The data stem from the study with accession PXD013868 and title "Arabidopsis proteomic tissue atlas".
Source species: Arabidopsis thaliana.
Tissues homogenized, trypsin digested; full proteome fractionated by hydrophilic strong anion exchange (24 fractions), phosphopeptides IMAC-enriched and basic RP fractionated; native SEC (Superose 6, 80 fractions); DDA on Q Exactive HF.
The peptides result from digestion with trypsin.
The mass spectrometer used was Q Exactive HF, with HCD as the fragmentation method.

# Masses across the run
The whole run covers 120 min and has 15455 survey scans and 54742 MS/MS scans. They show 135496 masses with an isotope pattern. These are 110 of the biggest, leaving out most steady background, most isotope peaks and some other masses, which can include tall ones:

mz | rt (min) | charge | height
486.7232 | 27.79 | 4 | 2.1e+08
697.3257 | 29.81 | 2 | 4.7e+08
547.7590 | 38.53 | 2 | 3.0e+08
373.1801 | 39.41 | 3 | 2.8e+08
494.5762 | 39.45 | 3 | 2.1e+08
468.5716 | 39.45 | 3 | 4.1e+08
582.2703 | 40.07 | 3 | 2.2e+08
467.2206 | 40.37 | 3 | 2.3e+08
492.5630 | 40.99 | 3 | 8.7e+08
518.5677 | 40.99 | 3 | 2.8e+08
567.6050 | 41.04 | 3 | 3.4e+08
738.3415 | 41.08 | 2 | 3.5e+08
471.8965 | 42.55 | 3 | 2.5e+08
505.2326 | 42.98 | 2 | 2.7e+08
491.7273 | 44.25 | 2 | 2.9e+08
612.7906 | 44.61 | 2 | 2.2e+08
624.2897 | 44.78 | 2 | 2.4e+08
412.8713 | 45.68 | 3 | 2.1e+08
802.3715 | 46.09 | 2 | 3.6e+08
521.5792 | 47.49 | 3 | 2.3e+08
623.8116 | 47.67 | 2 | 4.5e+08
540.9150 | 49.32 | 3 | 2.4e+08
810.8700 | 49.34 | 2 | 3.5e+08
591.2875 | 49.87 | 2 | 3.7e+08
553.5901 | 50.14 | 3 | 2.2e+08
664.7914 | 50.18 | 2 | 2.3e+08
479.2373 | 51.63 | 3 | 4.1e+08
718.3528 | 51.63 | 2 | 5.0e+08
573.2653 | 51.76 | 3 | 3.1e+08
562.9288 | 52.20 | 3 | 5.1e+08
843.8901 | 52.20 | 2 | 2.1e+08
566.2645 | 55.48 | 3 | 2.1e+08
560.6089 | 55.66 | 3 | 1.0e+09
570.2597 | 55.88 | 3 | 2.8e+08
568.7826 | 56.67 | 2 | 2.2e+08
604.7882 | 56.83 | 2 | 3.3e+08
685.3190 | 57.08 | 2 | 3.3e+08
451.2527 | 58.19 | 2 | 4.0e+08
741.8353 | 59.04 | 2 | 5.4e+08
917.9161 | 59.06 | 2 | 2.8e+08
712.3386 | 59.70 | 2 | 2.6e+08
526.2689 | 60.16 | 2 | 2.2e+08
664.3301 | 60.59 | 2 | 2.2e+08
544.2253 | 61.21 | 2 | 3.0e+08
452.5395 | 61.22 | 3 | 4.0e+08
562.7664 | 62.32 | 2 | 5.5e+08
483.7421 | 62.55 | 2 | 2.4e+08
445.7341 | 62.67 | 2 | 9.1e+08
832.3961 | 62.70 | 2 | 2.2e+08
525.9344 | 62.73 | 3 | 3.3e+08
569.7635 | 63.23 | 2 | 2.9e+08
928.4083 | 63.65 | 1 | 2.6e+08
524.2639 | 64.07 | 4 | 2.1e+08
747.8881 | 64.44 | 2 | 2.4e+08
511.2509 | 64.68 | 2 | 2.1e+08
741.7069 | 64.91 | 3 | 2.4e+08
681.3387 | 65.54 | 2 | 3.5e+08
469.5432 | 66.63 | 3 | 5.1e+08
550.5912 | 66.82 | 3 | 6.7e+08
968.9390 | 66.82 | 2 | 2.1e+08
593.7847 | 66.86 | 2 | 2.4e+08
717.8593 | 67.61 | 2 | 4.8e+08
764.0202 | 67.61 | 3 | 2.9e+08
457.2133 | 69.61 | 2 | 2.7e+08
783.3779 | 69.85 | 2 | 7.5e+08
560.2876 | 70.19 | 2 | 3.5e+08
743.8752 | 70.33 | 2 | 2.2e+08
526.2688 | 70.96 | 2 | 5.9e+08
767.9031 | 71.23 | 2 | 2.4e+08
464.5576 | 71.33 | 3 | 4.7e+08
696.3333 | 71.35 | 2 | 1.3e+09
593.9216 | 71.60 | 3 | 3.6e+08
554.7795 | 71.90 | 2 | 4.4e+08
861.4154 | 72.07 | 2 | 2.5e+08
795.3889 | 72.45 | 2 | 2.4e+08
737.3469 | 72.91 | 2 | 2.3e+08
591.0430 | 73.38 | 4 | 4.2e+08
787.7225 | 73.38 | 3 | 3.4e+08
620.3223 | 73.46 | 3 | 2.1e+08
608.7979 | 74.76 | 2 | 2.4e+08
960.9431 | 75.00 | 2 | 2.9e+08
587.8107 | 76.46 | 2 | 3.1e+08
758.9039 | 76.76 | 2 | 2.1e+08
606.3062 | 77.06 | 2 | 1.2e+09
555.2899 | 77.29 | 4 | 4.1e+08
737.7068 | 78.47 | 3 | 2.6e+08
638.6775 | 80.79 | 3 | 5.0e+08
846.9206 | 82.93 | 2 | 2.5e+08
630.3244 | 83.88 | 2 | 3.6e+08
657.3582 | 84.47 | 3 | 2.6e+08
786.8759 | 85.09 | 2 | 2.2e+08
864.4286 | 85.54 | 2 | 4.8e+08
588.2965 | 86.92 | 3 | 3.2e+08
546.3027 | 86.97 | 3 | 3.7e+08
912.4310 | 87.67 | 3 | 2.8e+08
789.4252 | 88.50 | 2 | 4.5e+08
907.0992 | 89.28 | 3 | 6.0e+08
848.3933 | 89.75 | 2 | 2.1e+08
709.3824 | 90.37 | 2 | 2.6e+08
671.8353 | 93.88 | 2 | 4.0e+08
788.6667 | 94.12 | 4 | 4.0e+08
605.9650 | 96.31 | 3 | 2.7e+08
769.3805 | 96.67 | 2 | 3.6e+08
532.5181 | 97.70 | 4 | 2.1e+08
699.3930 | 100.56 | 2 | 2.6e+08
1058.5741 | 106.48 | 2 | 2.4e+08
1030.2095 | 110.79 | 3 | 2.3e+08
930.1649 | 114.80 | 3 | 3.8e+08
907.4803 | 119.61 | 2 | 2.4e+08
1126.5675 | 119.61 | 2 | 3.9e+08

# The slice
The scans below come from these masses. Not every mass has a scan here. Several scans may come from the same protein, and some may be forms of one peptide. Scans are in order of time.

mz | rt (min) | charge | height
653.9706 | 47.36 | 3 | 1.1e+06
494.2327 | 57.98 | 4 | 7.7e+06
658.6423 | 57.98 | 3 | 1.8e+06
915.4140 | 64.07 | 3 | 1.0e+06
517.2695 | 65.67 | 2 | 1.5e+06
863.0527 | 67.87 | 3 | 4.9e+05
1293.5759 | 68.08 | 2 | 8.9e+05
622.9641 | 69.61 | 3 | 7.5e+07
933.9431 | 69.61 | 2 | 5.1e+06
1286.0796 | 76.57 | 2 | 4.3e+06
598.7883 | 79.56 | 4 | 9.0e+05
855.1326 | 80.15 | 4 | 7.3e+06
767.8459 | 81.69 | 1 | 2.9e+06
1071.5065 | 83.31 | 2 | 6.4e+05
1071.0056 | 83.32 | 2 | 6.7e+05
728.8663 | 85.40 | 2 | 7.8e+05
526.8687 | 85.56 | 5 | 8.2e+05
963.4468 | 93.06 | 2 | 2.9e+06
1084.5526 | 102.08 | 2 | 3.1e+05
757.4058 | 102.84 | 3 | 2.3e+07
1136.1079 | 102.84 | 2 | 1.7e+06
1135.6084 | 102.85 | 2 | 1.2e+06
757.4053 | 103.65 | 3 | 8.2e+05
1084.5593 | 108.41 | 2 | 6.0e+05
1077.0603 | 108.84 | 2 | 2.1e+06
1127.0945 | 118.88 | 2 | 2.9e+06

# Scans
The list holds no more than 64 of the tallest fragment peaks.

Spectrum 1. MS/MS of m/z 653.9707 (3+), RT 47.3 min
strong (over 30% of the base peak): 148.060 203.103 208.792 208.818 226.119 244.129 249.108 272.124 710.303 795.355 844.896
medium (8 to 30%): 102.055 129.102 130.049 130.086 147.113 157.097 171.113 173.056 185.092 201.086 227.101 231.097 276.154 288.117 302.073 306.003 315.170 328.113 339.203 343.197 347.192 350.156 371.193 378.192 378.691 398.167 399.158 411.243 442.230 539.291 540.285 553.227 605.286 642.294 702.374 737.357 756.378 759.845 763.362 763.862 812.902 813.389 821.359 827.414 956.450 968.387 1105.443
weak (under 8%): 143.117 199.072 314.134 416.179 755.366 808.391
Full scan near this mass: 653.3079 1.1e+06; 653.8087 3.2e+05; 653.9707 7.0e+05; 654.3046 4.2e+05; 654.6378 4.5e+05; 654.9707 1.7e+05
Best hit: N[Deamidated]GVVAVTNVHM[Oxidation]TDEEAEK
ID confidence: confident, 98%
Protein: L-lactate dehydrogenase (Q8LBD5)
Matched peaks:
147.11	y1 +K
276.15	y2 +E
347.19	y3 +A
605.29	y5 +EE
821.36	y7 +TD
968.39	y8 +M[Oxidation]
1105.44	y9 +H
553.23	y9++
710.30	y12++ +TNV
759.85	y13++ +V
795.36	y14++ +A
844.90	y15++ +V
173.06	b2 +N[Deamidated]G
272.12	b3 +V
371.19	b4 +V
442.23	b5 +A
756.38	b8 +VTN
129.10	y1-H2O
130.09	y1-NH3
763.36	y14-CH4SO++
244.13	a3
343.20	a4
102.06	immonium E
763.86	y14-CH4SO++ 13C

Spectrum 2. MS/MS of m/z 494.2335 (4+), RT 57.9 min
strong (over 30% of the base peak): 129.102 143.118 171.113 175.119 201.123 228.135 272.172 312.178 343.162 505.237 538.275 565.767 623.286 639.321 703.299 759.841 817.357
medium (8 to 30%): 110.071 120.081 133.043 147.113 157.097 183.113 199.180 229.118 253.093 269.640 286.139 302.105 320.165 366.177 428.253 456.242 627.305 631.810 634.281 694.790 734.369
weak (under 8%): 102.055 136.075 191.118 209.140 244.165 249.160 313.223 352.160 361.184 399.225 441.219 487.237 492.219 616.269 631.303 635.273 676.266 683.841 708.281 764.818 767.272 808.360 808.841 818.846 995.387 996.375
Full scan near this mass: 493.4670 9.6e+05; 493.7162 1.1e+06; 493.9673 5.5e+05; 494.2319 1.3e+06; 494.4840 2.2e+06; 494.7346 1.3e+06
Best hit: IGGLDLC[Carbamidomethyl]DGRYDTPEHR
ID confidence: confident, 99%
Protein: Phospholipase D delta (PLDDELTA, Q9C5Y0)
Matched peaks:
175.12	y1 +R
312.18	y2 +H
441.22	y3 +E
538.28	y4 +P
269.64	y4++
639.32	y5 +T
320.17	y5++
565.77	y9++
623.29	y10++ +D
703.30	y11++ +C[Carbamidomethyl]
759.84	y12++ +L
817.36	y13++ +D
171.11	b2 +IG
228.14	b3 +G
456.24	b5 +LD
694.79	y11-NH3++
808.36	y13-H2O++
808.84	y13-NH3++
143.12	a2
428.25	a5
201.12	internal-LD-CO
229.12	internal-LD
286.14	internal-GLD
343.16	internal-GGLD
399.23	internal-GLDL
492.22	internal-DGRY
102.06	immonium E
110.07	immonium H
133.04	immonium C(cam)
136.08	immonium Y

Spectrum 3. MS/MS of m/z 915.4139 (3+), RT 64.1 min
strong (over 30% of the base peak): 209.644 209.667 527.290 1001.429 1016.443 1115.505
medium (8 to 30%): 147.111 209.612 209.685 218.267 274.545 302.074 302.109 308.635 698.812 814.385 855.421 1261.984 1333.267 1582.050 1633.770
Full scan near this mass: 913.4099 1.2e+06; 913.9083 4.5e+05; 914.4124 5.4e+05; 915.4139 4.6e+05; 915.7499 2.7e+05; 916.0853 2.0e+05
Best hit: REQLPDDM[Oxidation]PATN[Deamidated]GSVVSDSYNFQR isolated at M+1
ID confidence: possible, 60%
Lower-ranked matches: anything else, possible, 40%
Protein: Phospholipase D delta (PLDDELTA, Q9C5Y0), if the peptide is right
Matched peaks:
814.39	y6
1016.44	y8 +SD
1115.51	y9 +V
527.29	b4
1001.43	b8

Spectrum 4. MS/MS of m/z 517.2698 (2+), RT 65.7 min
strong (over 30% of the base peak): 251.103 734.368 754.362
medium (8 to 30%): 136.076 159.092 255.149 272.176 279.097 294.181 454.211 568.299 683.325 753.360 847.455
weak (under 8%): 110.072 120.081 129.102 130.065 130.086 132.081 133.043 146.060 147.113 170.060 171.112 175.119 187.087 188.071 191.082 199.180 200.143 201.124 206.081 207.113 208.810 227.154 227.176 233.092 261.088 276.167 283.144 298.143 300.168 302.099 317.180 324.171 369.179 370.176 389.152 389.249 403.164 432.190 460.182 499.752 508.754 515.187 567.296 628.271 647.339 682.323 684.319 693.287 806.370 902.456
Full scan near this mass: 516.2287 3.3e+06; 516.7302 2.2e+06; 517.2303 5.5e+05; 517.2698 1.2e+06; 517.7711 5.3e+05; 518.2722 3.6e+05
Best hit: WLSEELTR
ID confidence: confident, 99%
Protein: Bifunctional purple acid phosphatase 26 (PAP26, Q949Y3)
Matched peaks:
175.12	y1 +R
276.17	y2 +T
389.25	y3 +L
647.34	y5 +EE
324.17	y5++
734.37	y6 +S
847.46	y7 +L
300.17	b2 +WL
272.18	a2
508.75	precursor-NH3++
159.09	immonium W

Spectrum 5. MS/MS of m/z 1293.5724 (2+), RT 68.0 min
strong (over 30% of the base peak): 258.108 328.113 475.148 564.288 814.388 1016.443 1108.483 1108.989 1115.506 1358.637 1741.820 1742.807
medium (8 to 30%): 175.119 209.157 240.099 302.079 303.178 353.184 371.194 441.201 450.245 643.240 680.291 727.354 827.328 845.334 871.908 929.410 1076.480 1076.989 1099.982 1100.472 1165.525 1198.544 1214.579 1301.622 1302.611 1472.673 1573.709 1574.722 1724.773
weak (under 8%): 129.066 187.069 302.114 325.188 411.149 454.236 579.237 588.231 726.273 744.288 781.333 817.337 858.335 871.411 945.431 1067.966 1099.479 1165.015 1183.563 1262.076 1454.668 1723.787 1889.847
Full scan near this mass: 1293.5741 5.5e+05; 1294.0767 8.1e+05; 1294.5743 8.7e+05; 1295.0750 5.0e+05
Best hit: EQLPDDM[Oxidation]PATNGSVVSDSYNFQR
ID confidence: confident, 99%
Protein: Phospholipase D delta (PLDDELTA, Q9C5Y0)
Matched peaks:
175.12	y1 +R
303.18	y2 +Q
450.25	y3 +F
564.29	y4 +N
727.35	y5 +Y
814.39	y6 +S
929.41	y7 +D
1016.44	y8 +S
1115.51	y9 +V
1214.58	y10 +V
1301.62	y11 +S
1358.64	y12 +G
1472.67	y13 +N
1573.71	y14 +T
1741.82	y16 +PA
871.41	y16++
1108.48	y20++
1165.02	y21++ +L
258.11	b2 +EQ
371.19	b3 +L
845.33	b7
1454.67	y13-H2O
1723.79	y16-H2O
1724.77	y16-NH3
1076.48	y20-CH4SO++
1099.48	y20-H2O++
1099.98	y20-NH3++
240.10	b2-H2O
353.18	b3-H2O
680.29	b6-H2O
781.33	b7-CH4SO
827.33	b7-H2O
817.34	a7
328.11	internal-PDD
441.20	internal-LPDD
475.15	internal-PDDM[Oxidation]
643.24	internal-PDDM[Oxidation]PA
1076.99	y20-CH4SO++ 13C
1108.99	y20++ 13C
1574.72	y14 13C

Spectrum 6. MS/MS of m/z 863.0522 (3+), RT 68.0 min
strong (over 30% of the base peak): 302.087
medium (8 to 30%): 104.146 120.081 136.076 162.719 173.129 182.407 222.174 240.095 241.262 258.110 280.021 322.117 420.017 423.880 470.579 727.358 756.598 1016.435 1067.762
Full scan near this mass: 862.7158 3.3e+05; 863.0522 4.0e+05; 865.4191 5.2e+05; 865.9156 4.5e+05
Best hit: EQLPDDM[Oxidation]PATNGSVVSDSYNFQR isolated at M+1
ID confidence: possible, 50%
Lower-ranked matches: EQLPDDM[Oxidation]PATN[Deamidated]GSVVSDSYNFQR, unlikely, 5%; anything else, possible, 45%
Either deamidation, or the instrument picked a heavier isotope.
Protein: Phospholipase D delta (PLDDELTA, Q9C5Y0), if the peptide is right
Matched peaks (best match):
727.36	y5
1016.44	y8 +SDS
258.11	b2 +EQ
240.10	b2-H2O
120.08	immonium F
136.08	immonium Y

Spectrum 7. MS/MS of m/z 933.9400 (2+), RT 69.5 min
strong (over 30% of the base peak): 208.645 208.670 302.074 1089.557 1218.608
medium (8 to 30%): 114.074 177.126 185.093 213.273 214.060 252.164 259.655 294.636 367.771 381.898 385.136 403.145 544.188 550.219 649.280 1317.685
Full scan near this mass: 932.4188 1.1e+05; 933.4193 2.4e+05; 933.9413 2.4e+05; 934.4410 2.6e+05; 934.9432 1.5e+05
Best hit: TGDEFVEPSDLEC[Carbamidomethyl]LKK
ID confidence: probable, 90%
Protein: Phospholipase D delta (PLDDELTA, Q9C5Y0)
Matched peaks:
1089.56	y9
1218.61	y10 +E
1317.69	y11 +V
403.15	b4
550.22	b5 +F
649.28	b6 +V
385.14	b4-H2O

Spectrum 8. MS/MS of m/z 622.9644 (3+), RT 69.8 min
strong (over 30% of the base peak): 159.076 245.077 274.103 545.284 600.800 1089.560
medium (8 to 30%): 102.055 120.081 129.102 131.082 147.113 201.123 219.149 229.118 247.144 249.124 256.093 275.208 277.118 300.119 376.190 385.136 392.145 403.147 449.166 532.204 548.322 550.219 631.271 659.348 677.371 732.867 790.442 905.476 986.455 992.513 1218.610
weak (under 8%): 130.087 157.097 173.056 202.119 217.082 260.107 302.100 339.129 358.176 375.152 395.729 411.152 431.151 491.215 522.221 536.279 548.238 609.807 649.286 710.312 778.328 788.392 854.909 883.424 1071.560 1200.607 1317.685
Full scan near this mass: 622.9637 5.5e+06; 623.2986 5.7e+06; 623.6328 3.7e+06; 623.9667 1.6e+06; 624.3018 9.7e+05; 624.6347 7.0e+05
The same neutral mass as scan 7, at another charge and at about the same time. Recurring here: that scan's b4, b5, b6, y9, y10 and y11.
Best hit: TGDEFVEPSDLEC[Carbamidomethyl]LKK
ID confidence: confident, 99%
Protein: Phospholipase D delta (PLDDELTA, Q9C5Y0)
Matched peaks:
147.11	y1 +K
275.21	y2 +K
548.32	y4 +C[Carbamidomethyl]L
677.37	y5 +E
790.44	y6 +L
395.73	y6++
905.48	y7 +D
992.51	y8 +S
1089.56	y9 +P
545.28	y9++
1218.61	y10 +E
609.81	y10++
1317.69	y11 +V
659.35	y11++
732.87	y12++ +F
854.91	y14++ +DE
883.42	y15++ +G
159.08	b2 +TG
274.10	b3 +D
403.15	b4 +E
550.22	b5 +F
649.29	b6 +V
778.33	b7 +E
129.10	y1-H2O
130.09	y1-NH3
1071.56	y9-H2O
536.28	y9-H2O++
1200.61	y10-H2O
600.80	y10-H2O++
788.39	y13-H2O++
256.09	b3-H2O
385.14	b4-H2O
532.20	b5-H2O
631.27	b6-H2O
131.08	a2
375.15	a4
522.22	a5
173.06	internal-GD
201.12	internal-VE-CO
217.08	internal-DE-CO
219.15	internal-FV-CO
229.12	internal-VE
245.08	internal-DE
247.14	internal-FV
249.12	internal-EF-CO
277.12	internal-EF
300.12	internal-PSD
302.10	internal-GDE
358.18	internal-EFV-H2O
376.19	internal-EFV
392.15	internal-DEF
449.17	internal-GDEF
491.22	internal-DEFV
102.06	immonium E
120.08	immonium F

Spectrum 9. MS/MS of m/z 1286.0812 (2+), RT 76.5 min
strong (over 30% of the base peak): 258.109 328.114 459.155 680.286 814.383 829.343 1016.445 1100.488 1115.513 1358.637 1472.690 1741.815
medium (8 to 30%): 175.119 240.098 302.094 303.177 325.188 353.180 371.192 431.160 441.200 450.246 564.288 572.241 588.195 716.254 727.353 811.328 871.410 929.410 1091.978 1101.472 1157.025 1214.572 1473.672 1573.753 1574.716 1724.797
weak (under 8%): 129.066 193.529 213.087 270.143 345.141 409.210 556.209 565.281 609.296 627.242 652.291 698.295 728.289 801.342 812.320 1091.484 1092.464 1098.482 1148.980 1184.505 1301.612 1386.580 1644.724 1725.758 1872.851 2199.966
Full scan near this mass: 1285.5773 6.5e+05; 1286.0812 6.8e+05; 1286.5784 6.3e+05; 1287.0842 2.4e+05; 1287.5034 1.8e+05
Best hit: EQLPDDMPATNGSVVSDSYNFQR isolated at M+1
ID confidence: confident, 99%
Protein: Phospholipase D delta (PLDDELTA, Q9C5Y0)
Matched peaks:
175.12	y1 +R
303.18	y2 +Q
450.25	y3 +F
564.29	y4 +N
727.35	y5 +Y
814.38	y6 +S
929.41	y7 +D
1016.45	y8 +S
1115.51	y9 +V
1214.57	y10 +V
1301.61	y11 +S
1358.64	y12 +G
1472.69	y13 +N
1741.82	y16 +PAT
871.41	y16++
1872.85	y17 +M
2199.97	y20 +PDD
1100.49	y20++
1157.03	y21++ +L
258.11	b2 +EQ
371.19	b3 +L
698.30	b6 +PDD
829.34	b7 +M
1098.48	b10 +PAT
1724.80	y16-NH3
1091.48	y20-H2O++
1091.98	y20-NH3++
240.10	b2-H2O
353.18	b3-H2O
680.29	b6-H2O
811.33	b7-H2O
812.32	b7-NH3
801.34	a7
213.09	internal-PD
270.14	internal-PAT
328.11	internal-PDD
441.20	internal-LPDD
459.16	internal-PDDM
556.21	internal-PDDMP
627.24	internal-PDDMPA

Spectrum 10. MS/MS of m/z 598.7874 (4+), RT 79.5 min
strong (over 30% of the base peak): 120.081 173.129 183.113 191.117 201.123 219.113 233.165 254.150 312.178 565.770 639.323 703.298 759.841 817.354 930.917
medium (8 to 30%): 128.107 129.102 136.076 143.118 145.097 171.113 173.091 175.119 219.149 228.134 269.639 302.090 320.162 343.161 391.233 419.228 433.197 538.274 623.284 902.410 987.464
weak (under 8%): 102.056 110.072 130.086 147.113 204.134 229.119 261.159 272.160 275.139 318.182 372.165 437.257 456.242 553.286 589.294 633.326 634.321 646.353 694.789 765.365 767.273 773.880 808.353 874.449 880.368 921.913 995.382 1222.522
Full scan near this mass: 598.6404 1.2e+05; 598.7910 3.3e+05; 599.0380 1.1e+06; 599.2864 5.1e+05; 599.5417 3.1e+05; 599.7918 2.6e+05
Compared with scan 2, the neutral mass is about 418.22 Da heavier. Shared peaks include that scan's y4++, y5, y5++, y9++, y10++, y11++, y12++ and y13++. Shifted by that mass: scan 2's b3 to 646.35 (b7 here).
Best hit: VTAFIGGLDLC[Carbamidomethyl]DGRYDTPEHR
ID confidence: confident, 99%
Protein: Phospholipase D delta (PLDDELTA, Q9C5Y0)
Matched peaks:
175.12	y1 +R
312.18	y2 +H
538.27	y4 +PE
269.64	y4++
639.32	y5 +T
320.16	y5++
565.77	y9++
623.28	y10++ +D
703.30	y11++ +C[Carbamidomethyl]
759.84	y12++ +L
817.35	y13++ +D
902.41	y15++ +GL
930.92	y16++ +G
987.46	y17++ +I
201.12	b2 +VT
272.16	b3 +A
419.23	b4 +F
646.35	b7 +IGG
694.79	y11-NH3++
808.35	y13-H2O++
921.91	y16-H2O++
183.11	b2-H2O
254.15	b3-H2O
173.13	a2
391.23	a4
143.12	internal-IG-CO
145.10	internal-TA-CO
171.11	internal-IG
173.09	internal-TA
191.12	internal-AF-CO
219.11	internal-AF
228.13	internal-IGG
229.12	internal-LD
233.17	internal-FI-CO
261.16	internal-FI
318.18	internal-FIG
343.16	internal-GGLD
102.06	immonium E
110.07	immonium H
120.08	immonium F
136.08	immonium Y

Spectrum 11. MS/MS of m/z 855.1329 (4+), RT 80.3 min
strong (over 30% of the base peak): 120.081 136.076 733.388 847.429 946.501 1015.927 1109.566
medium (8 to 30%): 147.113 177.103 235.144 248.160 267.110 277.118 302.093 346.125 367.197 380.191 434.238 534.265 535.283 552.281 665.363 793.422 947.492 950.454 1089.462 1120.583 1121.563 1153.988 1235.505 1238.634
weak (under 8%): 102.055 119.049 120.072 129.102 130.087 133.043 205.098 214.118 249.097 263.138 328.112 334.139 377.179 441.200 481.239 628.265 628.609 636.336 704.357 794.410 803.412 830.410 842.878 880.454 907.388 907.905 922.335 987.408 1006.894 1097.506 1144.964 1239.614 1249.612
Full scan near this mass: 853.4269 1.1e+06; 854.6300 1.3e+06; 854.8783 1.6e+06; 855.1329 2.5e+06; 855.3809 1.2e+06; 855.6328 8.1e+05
Best hit: unidentified

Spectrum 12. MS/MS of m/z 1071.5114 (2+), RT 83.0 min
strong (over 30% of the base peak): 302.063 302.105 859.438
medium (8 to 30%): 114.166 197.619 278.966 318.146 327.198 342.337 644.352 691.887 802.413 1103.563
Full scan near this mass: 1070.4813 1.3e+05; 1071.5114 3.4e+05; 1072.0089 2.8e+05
Best hit: GM[Oxidation]IVDDEYVLMGSANINQR isolated at M+1
ID confidence: probable, 90%
Protein: Phospholipase D delta (PLDDELTA, Q9C5Y0)
Matched peaks:
644.35	y5
802.41	y7 +SA
859.44	y8 +G
1103.56	y10 +LM
318.15	b3 +GM[Oxidation]I

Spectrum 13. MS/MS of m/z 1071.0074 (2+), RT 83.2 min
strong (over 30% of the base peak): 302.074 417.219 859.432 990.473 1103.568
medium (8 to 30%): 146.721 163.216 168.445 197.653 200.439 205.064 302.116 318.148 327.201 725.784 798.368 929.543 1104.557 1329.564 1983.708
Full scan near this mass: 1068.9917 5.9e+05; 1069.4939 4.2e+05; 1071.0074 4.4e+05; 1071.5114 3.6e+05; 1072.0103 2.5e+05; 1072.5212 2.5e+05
Best hit: GM[Oxidation]IVDDEYVLMGSANINQR
ID confidence: probable, 90%
Protein: Phospholipase D delta (PLDDELTA, Q9C5Y0)
Matched peaks:
859.43	y8
990.47	y9 +M
1103.57	y10 +L
205.06	b2 +GM[Oxidation]
318.15	b3 +I
417.22	b4 +V

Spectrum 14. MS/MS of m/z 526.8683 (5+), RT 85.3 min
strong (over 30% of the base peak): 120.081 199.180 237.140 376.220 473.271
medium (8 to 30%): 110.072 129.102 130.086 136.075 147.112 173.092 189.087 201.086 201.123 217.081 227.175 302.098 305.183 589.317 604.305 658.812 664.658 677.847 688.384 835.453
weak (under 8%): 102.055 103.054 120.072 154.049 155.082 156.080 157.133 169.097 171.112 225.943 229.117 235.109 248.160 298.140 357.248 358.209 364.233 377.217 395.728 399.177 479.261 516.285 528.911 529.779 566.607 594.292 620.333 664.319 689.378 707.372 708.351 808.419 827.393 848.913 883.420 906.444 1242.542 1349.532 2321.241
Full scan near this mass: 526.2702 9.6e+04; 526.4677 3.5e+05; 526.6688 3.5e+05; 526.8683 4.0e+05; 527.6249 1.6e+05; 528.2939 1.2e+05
Best hit: ILHDLDTVFKDDFHNPTFPAGTK isolated at M+2
ID confidence: probable, 95%
Protein: Phospholipase D delta (PLDDELTA, Q9C5Y0)
Matched peaks:
147.11	y1 +K
248.16	y2 +T
305.18	y3 +G
376.22	y4 +A
473.27	y5 +P
237.14	y5++
620.33	y6 +F
227.18	b2 +IL
364.23	b3 +H
479.26	b4 +D
707.37	b6 +LD
808.42	b7 +T
848.91	b14++
604.31	b15+++ +N
129.10	y1-H2O
130.09	y1-NH3
358.21	y4-H2O
199.18	a2
169.10	internal-PA
189.09	internal-DT-CO
201.12	internal-TV
217.08	internal-DT
229.12	internal-DL
399.18	internal-FHN
110.07	immonium H
120.08	immonium F

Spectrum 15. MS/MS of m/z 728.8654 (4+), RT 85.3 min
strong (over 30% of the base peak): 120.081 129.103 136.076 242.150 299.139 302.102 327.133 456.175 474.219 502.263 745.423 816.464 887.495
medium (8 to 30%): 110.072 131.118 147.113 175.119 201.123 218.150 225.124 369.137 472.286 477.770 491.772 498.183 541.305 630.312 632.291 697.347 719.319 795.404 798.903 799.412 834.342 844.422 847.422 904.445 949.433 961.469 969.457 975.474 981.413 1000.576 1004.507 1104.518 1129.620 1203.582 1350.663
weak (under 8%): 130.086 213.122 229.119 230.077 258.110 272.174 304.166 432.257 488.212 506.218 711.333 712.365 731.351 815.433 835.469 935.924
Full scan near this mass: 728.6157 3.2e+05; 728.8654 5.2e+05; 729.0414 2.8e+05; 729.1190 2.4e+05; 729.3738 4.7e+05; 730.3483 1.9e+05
Best hit: LQEEQYLSINPHFLHLQSM[Oxidation]DTVPR isolated at M+1
ID confidence: probable, 85%
Lower-ranked matches: LQEEQ[Deamidated]YLSINPHFLHLQSM[Oxidation]DTVPR, unlikely, 5%
Either deamidation, or the instrument picked a heavier isotope.
Protein: Pumilio homolog 12 (APUM12, Q9LVC3)
Matched peaks (best match):
175.12	y1 +R
272.17	y2 +P
472.29	y4 +TV
949.43	y8
798.90	y13++
847.42	y14++ +P
1004.51	y17++ +SIN
242.15	b2 +LQ
904.45	b7
815.43	y14-CH4SO++
225.12	b2-NH3
110.07	immonium H
120.08	immonium F
136.08	immonium Y

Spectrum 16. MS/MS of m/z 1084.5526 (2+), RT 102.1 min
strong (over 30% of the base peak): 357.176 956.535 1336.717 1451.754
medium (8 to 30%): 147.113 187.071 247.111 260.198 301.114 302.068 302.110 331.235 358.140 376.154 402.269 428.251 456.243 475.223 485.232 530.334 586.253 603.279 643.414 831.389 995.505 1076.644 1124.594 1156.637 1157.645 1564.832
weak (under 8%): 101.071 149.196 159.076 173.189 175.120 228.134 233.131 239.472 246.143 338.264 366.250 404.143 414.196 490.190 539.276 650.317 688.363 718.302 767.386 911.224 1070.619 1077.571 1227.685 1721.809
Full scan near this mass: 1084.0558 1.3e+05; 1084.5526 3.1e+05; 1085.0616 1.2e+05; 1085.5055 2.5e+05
Best hit: LDQVM[Oxidation]LDPYGNYVIQAALK isolated at M+1
ID confidence: probable, 90%
Protein: Pumilio homolog 12 (APUM12, Q9LVC3)
Matched peaks:
147.11	y1 +K
260.20	y2 +L
331.24	y3 +A
402.27	y4 +A
530.33	y5 +Q
643.41	y6 +I
1336.72	y12
1451.75	y13 +D
1564.83	y14 +L
357.18	b3 +LDQ
456.24	b4 +V
603.28	b5 +M[Oxidation]
831.39	b7 +LD
586.25	b5-NH3
428.25	a4
228.13	internal-QV
247.11	internal-VM[Oxidation]
376.15	internal-M[Oxidation]LD
475.22	internal-VM[Oxidation]LD
101.07	immonium Q

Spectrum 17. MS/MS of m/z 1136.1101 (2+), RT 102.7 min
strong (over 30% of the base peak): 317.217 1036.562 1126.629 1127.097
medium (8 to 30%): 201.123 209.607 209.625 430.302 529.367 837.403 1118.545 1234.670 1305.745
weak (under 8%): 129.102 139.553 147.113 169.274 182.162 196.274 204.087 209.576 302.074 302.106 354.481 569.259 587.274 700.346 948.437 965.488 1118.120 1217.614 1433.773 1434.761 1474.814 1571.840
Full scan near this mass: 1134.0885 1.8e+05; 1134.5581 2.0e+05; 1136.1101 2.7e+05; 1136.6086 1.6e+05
Best hit: QTLEDIHQAVVGSAYEVIGLK isolated at M+1
ID confidence: probable, 85%
Lower-ranked matches: anything else, unlikely, 15%
Protein: L-lactate dehydrogenase (Q8LBD5)
Matched peaks:
147.11	y1 +K
317.22	y3 +GL
430.30	y4 +I
529.37	y5 +V
1036.56	y10
1305.75	y13 +AVV
1433.77	y14 +Q
587.27	b5
700.35	b6 +I
837.40	b7 +H
965.49	b8 +Q
129.10	y1-H2O
569.26	b5-H2O
948.44	b8-NH3
1118.55	b10-NH3
1217.61	b11-NH3
1127.10	precursor-NH3++

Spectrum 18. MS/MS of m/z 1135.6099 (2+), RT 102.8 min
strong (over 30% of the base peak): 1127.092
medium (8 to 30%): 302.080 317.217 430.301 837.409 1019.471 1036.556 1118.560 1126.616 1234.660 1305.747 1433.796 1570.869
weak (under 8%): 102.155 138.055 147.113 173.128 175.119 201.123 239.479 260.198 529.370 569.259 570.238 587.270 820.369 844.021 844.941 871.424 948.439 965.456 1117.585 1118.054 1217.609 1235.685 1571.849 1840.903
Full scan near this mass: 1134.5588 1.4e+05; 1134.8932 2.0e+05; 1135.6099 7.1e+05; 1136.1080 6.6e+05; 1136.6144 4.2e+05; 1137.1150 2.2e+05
Best hit: QTLEDIHQAVVGSAYEVIGLK
ID confidence: confident, 99%
Protein: L-lactate dehydrogenase (Q8LBD5)
Matched peaks:
147.11	y1 +K
260.20	y2 +L
317.22	y3 +G
430.30	y4 +I
529.37	y5 +V
1036.56	y10
1305.75	y13 +AVV
1433.80	y14 +Q
1570.87	y15 +H
587.27	b5
837.41	b7 +IH
965.46	b8 +Q
1234.66	b11 +AVV
871.42	b16++
1840.90	b17 +V
569.26	b5-H2O
570.24	b5-NH3
820.37	b7-NH3
948.44	b8-NH3
1019.47	b9-NH3
1118.56	b10-NH3
1217.61	b11-NH3
1126.62	precursor-H2O++
1127.09	precursor-NH3++

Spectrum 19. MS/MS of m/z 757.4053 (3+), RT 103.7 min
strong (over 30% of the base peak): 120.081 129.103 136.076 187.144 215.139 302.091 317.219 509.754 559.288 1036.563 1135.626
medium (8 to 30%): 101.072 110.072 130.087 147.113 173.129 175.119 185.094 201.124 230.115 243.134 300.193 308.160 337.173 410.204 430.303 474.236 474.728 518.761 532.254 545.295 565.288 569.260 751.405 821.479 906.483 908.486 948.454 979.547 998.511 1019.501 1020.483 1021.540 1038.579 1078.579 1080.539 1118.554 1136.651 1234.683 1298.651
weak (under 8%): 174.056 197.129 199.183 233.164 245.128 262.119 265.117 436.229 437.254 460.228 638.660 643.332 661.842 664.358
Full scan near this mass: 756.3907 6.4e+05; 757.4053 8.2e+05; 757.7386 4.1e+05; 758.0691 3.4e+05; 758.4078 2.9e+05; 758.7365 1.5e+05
Same neutral mass as scan 18, at another charge. The peaks in common include that scan's y1, y3, y4 and y10.
Best hit: QTLEDIHQAVVGSAYEVIGLK
ID confidence: probable, 90%
Protein: L-lactate dehydrogenase (Q8LBD5)
Matched peaks:
147.11	y1 +K
317.22	y3 +GL
430.30	y4 +I
821.48	y7 +YEV
979.55	y9 +SA
1036.56	y10 +G
230.12	b2 +QT
518.76	b9++
129.10	y1-H2O
130.09	y1-NH3
300.19	y3-NH3
569.26	b5-H2O
410.20	b7-H2O++
948.45	b8-NH3
474.24	b8-H2O++
474.73	b8-NH3++
509.75	b9-H2O++
1118.55	b10-NH3
559.29	b10-H2O++
101.07	a1
751.41	precursor-H2O+++
187.14	internal-TL-CO
197.13	internal-TL-H2O
215.14	internal-TL
243.13	internal-LE
436.23	internal-HQAV
110.07	immonium H
136.08	immonium Y

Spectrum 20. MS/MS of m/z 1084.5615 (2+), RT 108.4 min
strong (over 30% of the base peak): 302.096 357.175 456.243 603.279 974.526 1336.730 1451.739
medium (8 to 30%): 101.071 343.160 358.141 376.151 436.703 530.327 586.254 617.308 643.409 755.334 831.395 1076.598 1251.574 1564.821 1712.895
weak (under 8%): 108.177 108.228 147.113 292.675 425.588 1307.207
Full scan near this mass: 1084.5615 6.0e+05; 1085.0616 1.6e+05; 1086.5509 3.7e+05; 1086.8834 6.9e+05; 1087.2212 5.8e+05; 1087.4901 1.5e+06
Best hit: LDQVM[Oxidation]LDPYGNYVIQAALK isolated at M+1
ID confidence: confident, 99%
Protein: Pumilio homolog 12 (APUM12, Q9LVC3)
Matched peaks:
147.11	y1 +K
530.33	y5
643.41	y6 +I
1076.60	y10
1336.73	y12 +PY
1451.74	y13 +D
1564.82	y14 +L
357.18	b3 +LDQ
456.24	b4 +V
603.28	b5 +M[Oxidation]
831.40	b7 +LD
586.25	b5-NH3
343.16	internal-DQV
376.15	internal-M[Oxidation]LD
101.07	immonium Q

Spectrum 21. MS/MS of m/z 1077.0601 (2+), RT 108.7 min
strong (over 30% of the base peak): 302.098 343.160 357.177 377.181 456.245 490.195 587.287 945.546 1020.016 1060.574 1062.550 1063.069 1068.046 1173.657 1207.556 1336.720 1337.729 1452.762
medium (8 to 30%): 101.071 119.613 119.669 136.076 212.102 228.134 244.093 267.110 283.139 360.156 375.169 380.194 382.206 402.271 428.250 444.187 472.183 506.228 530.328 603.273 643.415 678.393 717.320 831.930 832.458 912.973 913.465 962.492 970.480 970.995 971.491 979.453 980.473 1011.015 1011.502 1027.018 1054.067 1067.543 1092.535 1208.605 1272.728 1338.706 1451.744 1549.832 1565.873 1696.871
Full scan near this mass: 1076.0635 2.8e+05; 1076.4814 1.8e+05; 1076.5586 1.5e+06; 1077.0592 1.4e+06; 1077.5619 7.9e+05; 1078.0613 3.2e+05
Best hit: LDQVMLDPYGNYVIQAALK isolated at M+2
ID confidence: likely, 75%
Lower-ranked matches: LDQVMLDPYGN[Deamidated]YVIQAALK isolated at M+1, unlikely, 15%
Either deamidation, or the instrument picked a heavier isotope.
Protein: Pumilio homolog 12 (APUM12, Q9LVC3)
Matched peaks (best match):
402.27	y4
530.33	y5 +Q
643.42	y6 +I
1336.72	y12
1451.74	y13 +D
357.18	b3 +LDQ
456.25	b4 +V
587.29	b5 +M
1011.02	y18-NH3++
428.25	a4
1067.54	precursor-NH3++
343.16	internal-DQV
360.16	internal-MLD
377.18	internal-NYV
101.07	immonium Q
136.08	immonium Y
1068.05	precursor-NH3++ 13C
1337.73	y12 13C

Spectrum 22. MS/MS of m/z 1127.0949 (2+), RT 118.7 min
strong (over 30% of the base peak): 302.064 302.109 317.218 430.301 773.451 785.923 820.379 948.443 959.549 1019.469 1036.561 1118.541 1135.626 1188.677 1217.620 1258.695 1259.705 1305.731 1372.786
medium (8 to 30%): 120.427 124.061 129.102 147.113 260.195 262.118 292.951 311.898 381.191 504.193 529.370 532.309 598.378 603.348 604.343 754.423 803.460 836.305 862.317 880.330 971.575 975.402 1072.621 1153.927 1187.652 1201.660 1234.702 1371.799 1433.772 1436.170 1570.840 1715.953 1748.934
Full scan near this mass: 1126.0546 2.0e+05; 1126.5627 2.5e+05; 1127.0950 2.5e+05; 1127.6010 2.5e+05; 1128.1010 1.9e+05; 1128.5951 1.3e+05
Against scan 19, this peptide measures about 17.02 Da lighter. Shared peaks include scan 19's y1, y3, y4 and y10.
Best hit: [Gln->pyro-Glu]-QTLEDIHQAVVGSAYEVIGLK
ID confidence: confident, 99%
Protein: L-lactate dehydrogenase (Q8LBD5)
Matched peaks:
147.11	y1 +K
260.20	y2 +L
317.22	y3 +G
430.30	y4 +I
529.37	y5 +V
1036.56	y10
1135.63	y11 +V
1234.70	y12 +V
1305.73	y13 +A
1433.77	y14 +Q
1570.84	y15 +H
785.92	y15++
820.38	b7
948.44	b8 +Q
1019.47	b9 +A
1118.54	b10 +V
1217.62	b11 +V
129.10	y1-H2O
803.46	y7-H2O

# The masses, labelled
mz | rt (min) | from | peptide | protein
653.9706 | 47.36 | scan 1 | N[Deamidated]GVVAVTNVHM[Oxidation]TDEEAEK | L-lactate dehydrogenase (Q8LBD5)
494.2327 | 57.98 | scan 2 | IGGLDLC[Carbamidomethyl]DGRYDTPEHR | PLDDELTA
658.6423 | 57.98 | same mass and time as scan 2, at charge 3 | IGGLDLC[Carbamidomethyl]DGRYDTPEHR | PLDDELTA
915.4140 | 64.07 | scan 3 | REQLPDDM[Oxidation]PATN[Deamidated]GSVVSDSYNFQR isolated at M+1 (uncertain) | PLDDELTA, if the peptide is right
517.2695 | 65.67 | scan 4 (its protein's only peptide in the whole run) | WLSEELTR | PAP26 (rests on one peptide)
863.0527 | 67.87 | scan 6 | EQLPDDM[Oxidation]PATNGSVVSDSYNFQR isolated at M+1 (uncertain) | PLDDELTA, if the peptide is right
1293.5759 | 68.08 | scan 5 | EQLPDDM[Oxidation]PATNGSVVSDSYNFQR | PLDDELTA
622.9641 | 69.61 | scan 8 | TGDEFVEPSDLEC[Carbamidomethyl]LKK | PLDDELTA
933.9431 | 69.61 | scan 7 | TGDEFVEPSDLEC[Carbamidomethyl]LKK | PLDDELTA
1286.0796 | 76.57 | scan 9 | EQLPDDMPATNGSVVSDSYNFQR isolated at M+1 | PLDDELTA
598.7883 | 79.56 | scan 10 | VTAFIGGLDLC[Carbamidomethyl]DGRYDTPEHR | PLDDELTA
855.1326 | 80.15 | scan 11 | not assigned | -
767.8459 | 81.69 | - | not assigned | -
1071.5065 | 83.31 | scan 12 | GM[Oxidation]IVDDEYVLMGSANINQR isolated at M+1 | PLDDELTA
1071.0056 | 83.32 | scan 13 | GM[Oxidation]IVDDEYVLMGSANINQR | PLDDELTA
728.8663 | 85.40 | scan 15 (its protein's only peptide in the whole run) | LQEEQYLSINPHFLHLQSM[Oxidation]DTVPR isolated at M+1 | APUM12 (rests on one peptide)
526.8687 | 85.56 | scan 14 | ILHDLDTVFKDDFHNPTFPAGTK isolated at M+2 | PLDDELTA
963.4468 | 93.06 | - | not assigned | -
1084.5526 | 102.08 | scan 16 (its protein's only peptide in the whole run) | LDQVM[Oxidation]LDPYGNYVIQAALK isolated at M+1 | APUM12 (rests on one peptide)
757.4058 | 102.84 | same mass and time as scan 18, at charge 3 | QTLEDIHQAVVGSAYEVIGLK | L-lactate dehydrogenase (Q8LBD5)
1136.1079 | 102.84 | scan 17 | QTLEDIHQAVVGSAYEVIGLK isolated at M+1 | L-lactate dehydrogenase (Q8LBD5)
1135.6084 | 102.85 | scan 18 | QTLEDIHQAVVGSAYEVIGLK | L-lactate dehydrogenase (Q8LBD5)
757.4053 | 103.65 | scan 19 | QTLEDIHQAVVGSAYEVIGLK | L-lactate dehydrogenase (Q8LBD5)
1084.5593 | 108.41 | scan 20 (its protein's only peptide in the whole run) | LDQVM[Oxidation]LDPYGNYVIQAALK isolated at M+1 | APUM12 (rests on one peptide)
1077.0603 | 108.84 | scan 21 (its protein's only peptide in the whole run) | LDQVMLDPYGNYVIQAALK isolated at M+2 (uncertain) | APUM12 (rests on one peptide)
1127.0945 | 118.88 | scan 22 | [Gln->pyro-Glu]-QTLEDIHQAVVGSAYEVIGLK | L-lactate dehydrogenase (Q8LBD5)

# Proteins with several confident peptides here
- Scans 1, 17, 18, 19 and 22: 2 peptides of L-lactate dehydrogenase (Q8LBD5). These scans cover residues 245-265 and 319-336 of its 353 residues.
- Scans 2, 5, 7, 8, 9, 10, 12, 13 and 14: 6 peptides of Phospholipase D delta (PLDDELTA, Q9C5Y0). These scans cover residues 390-433, 690-712, 721-739 and 786-801 of its 868 residues. Scans 3 and 6 may belong here too.
- Scans 15, 16, 20 and 21: 2 peptides of Pumilio homolog 12 (APUM12, Q9LVC3). These scans cover residues 162-185 and 540-558 of its 596 residues.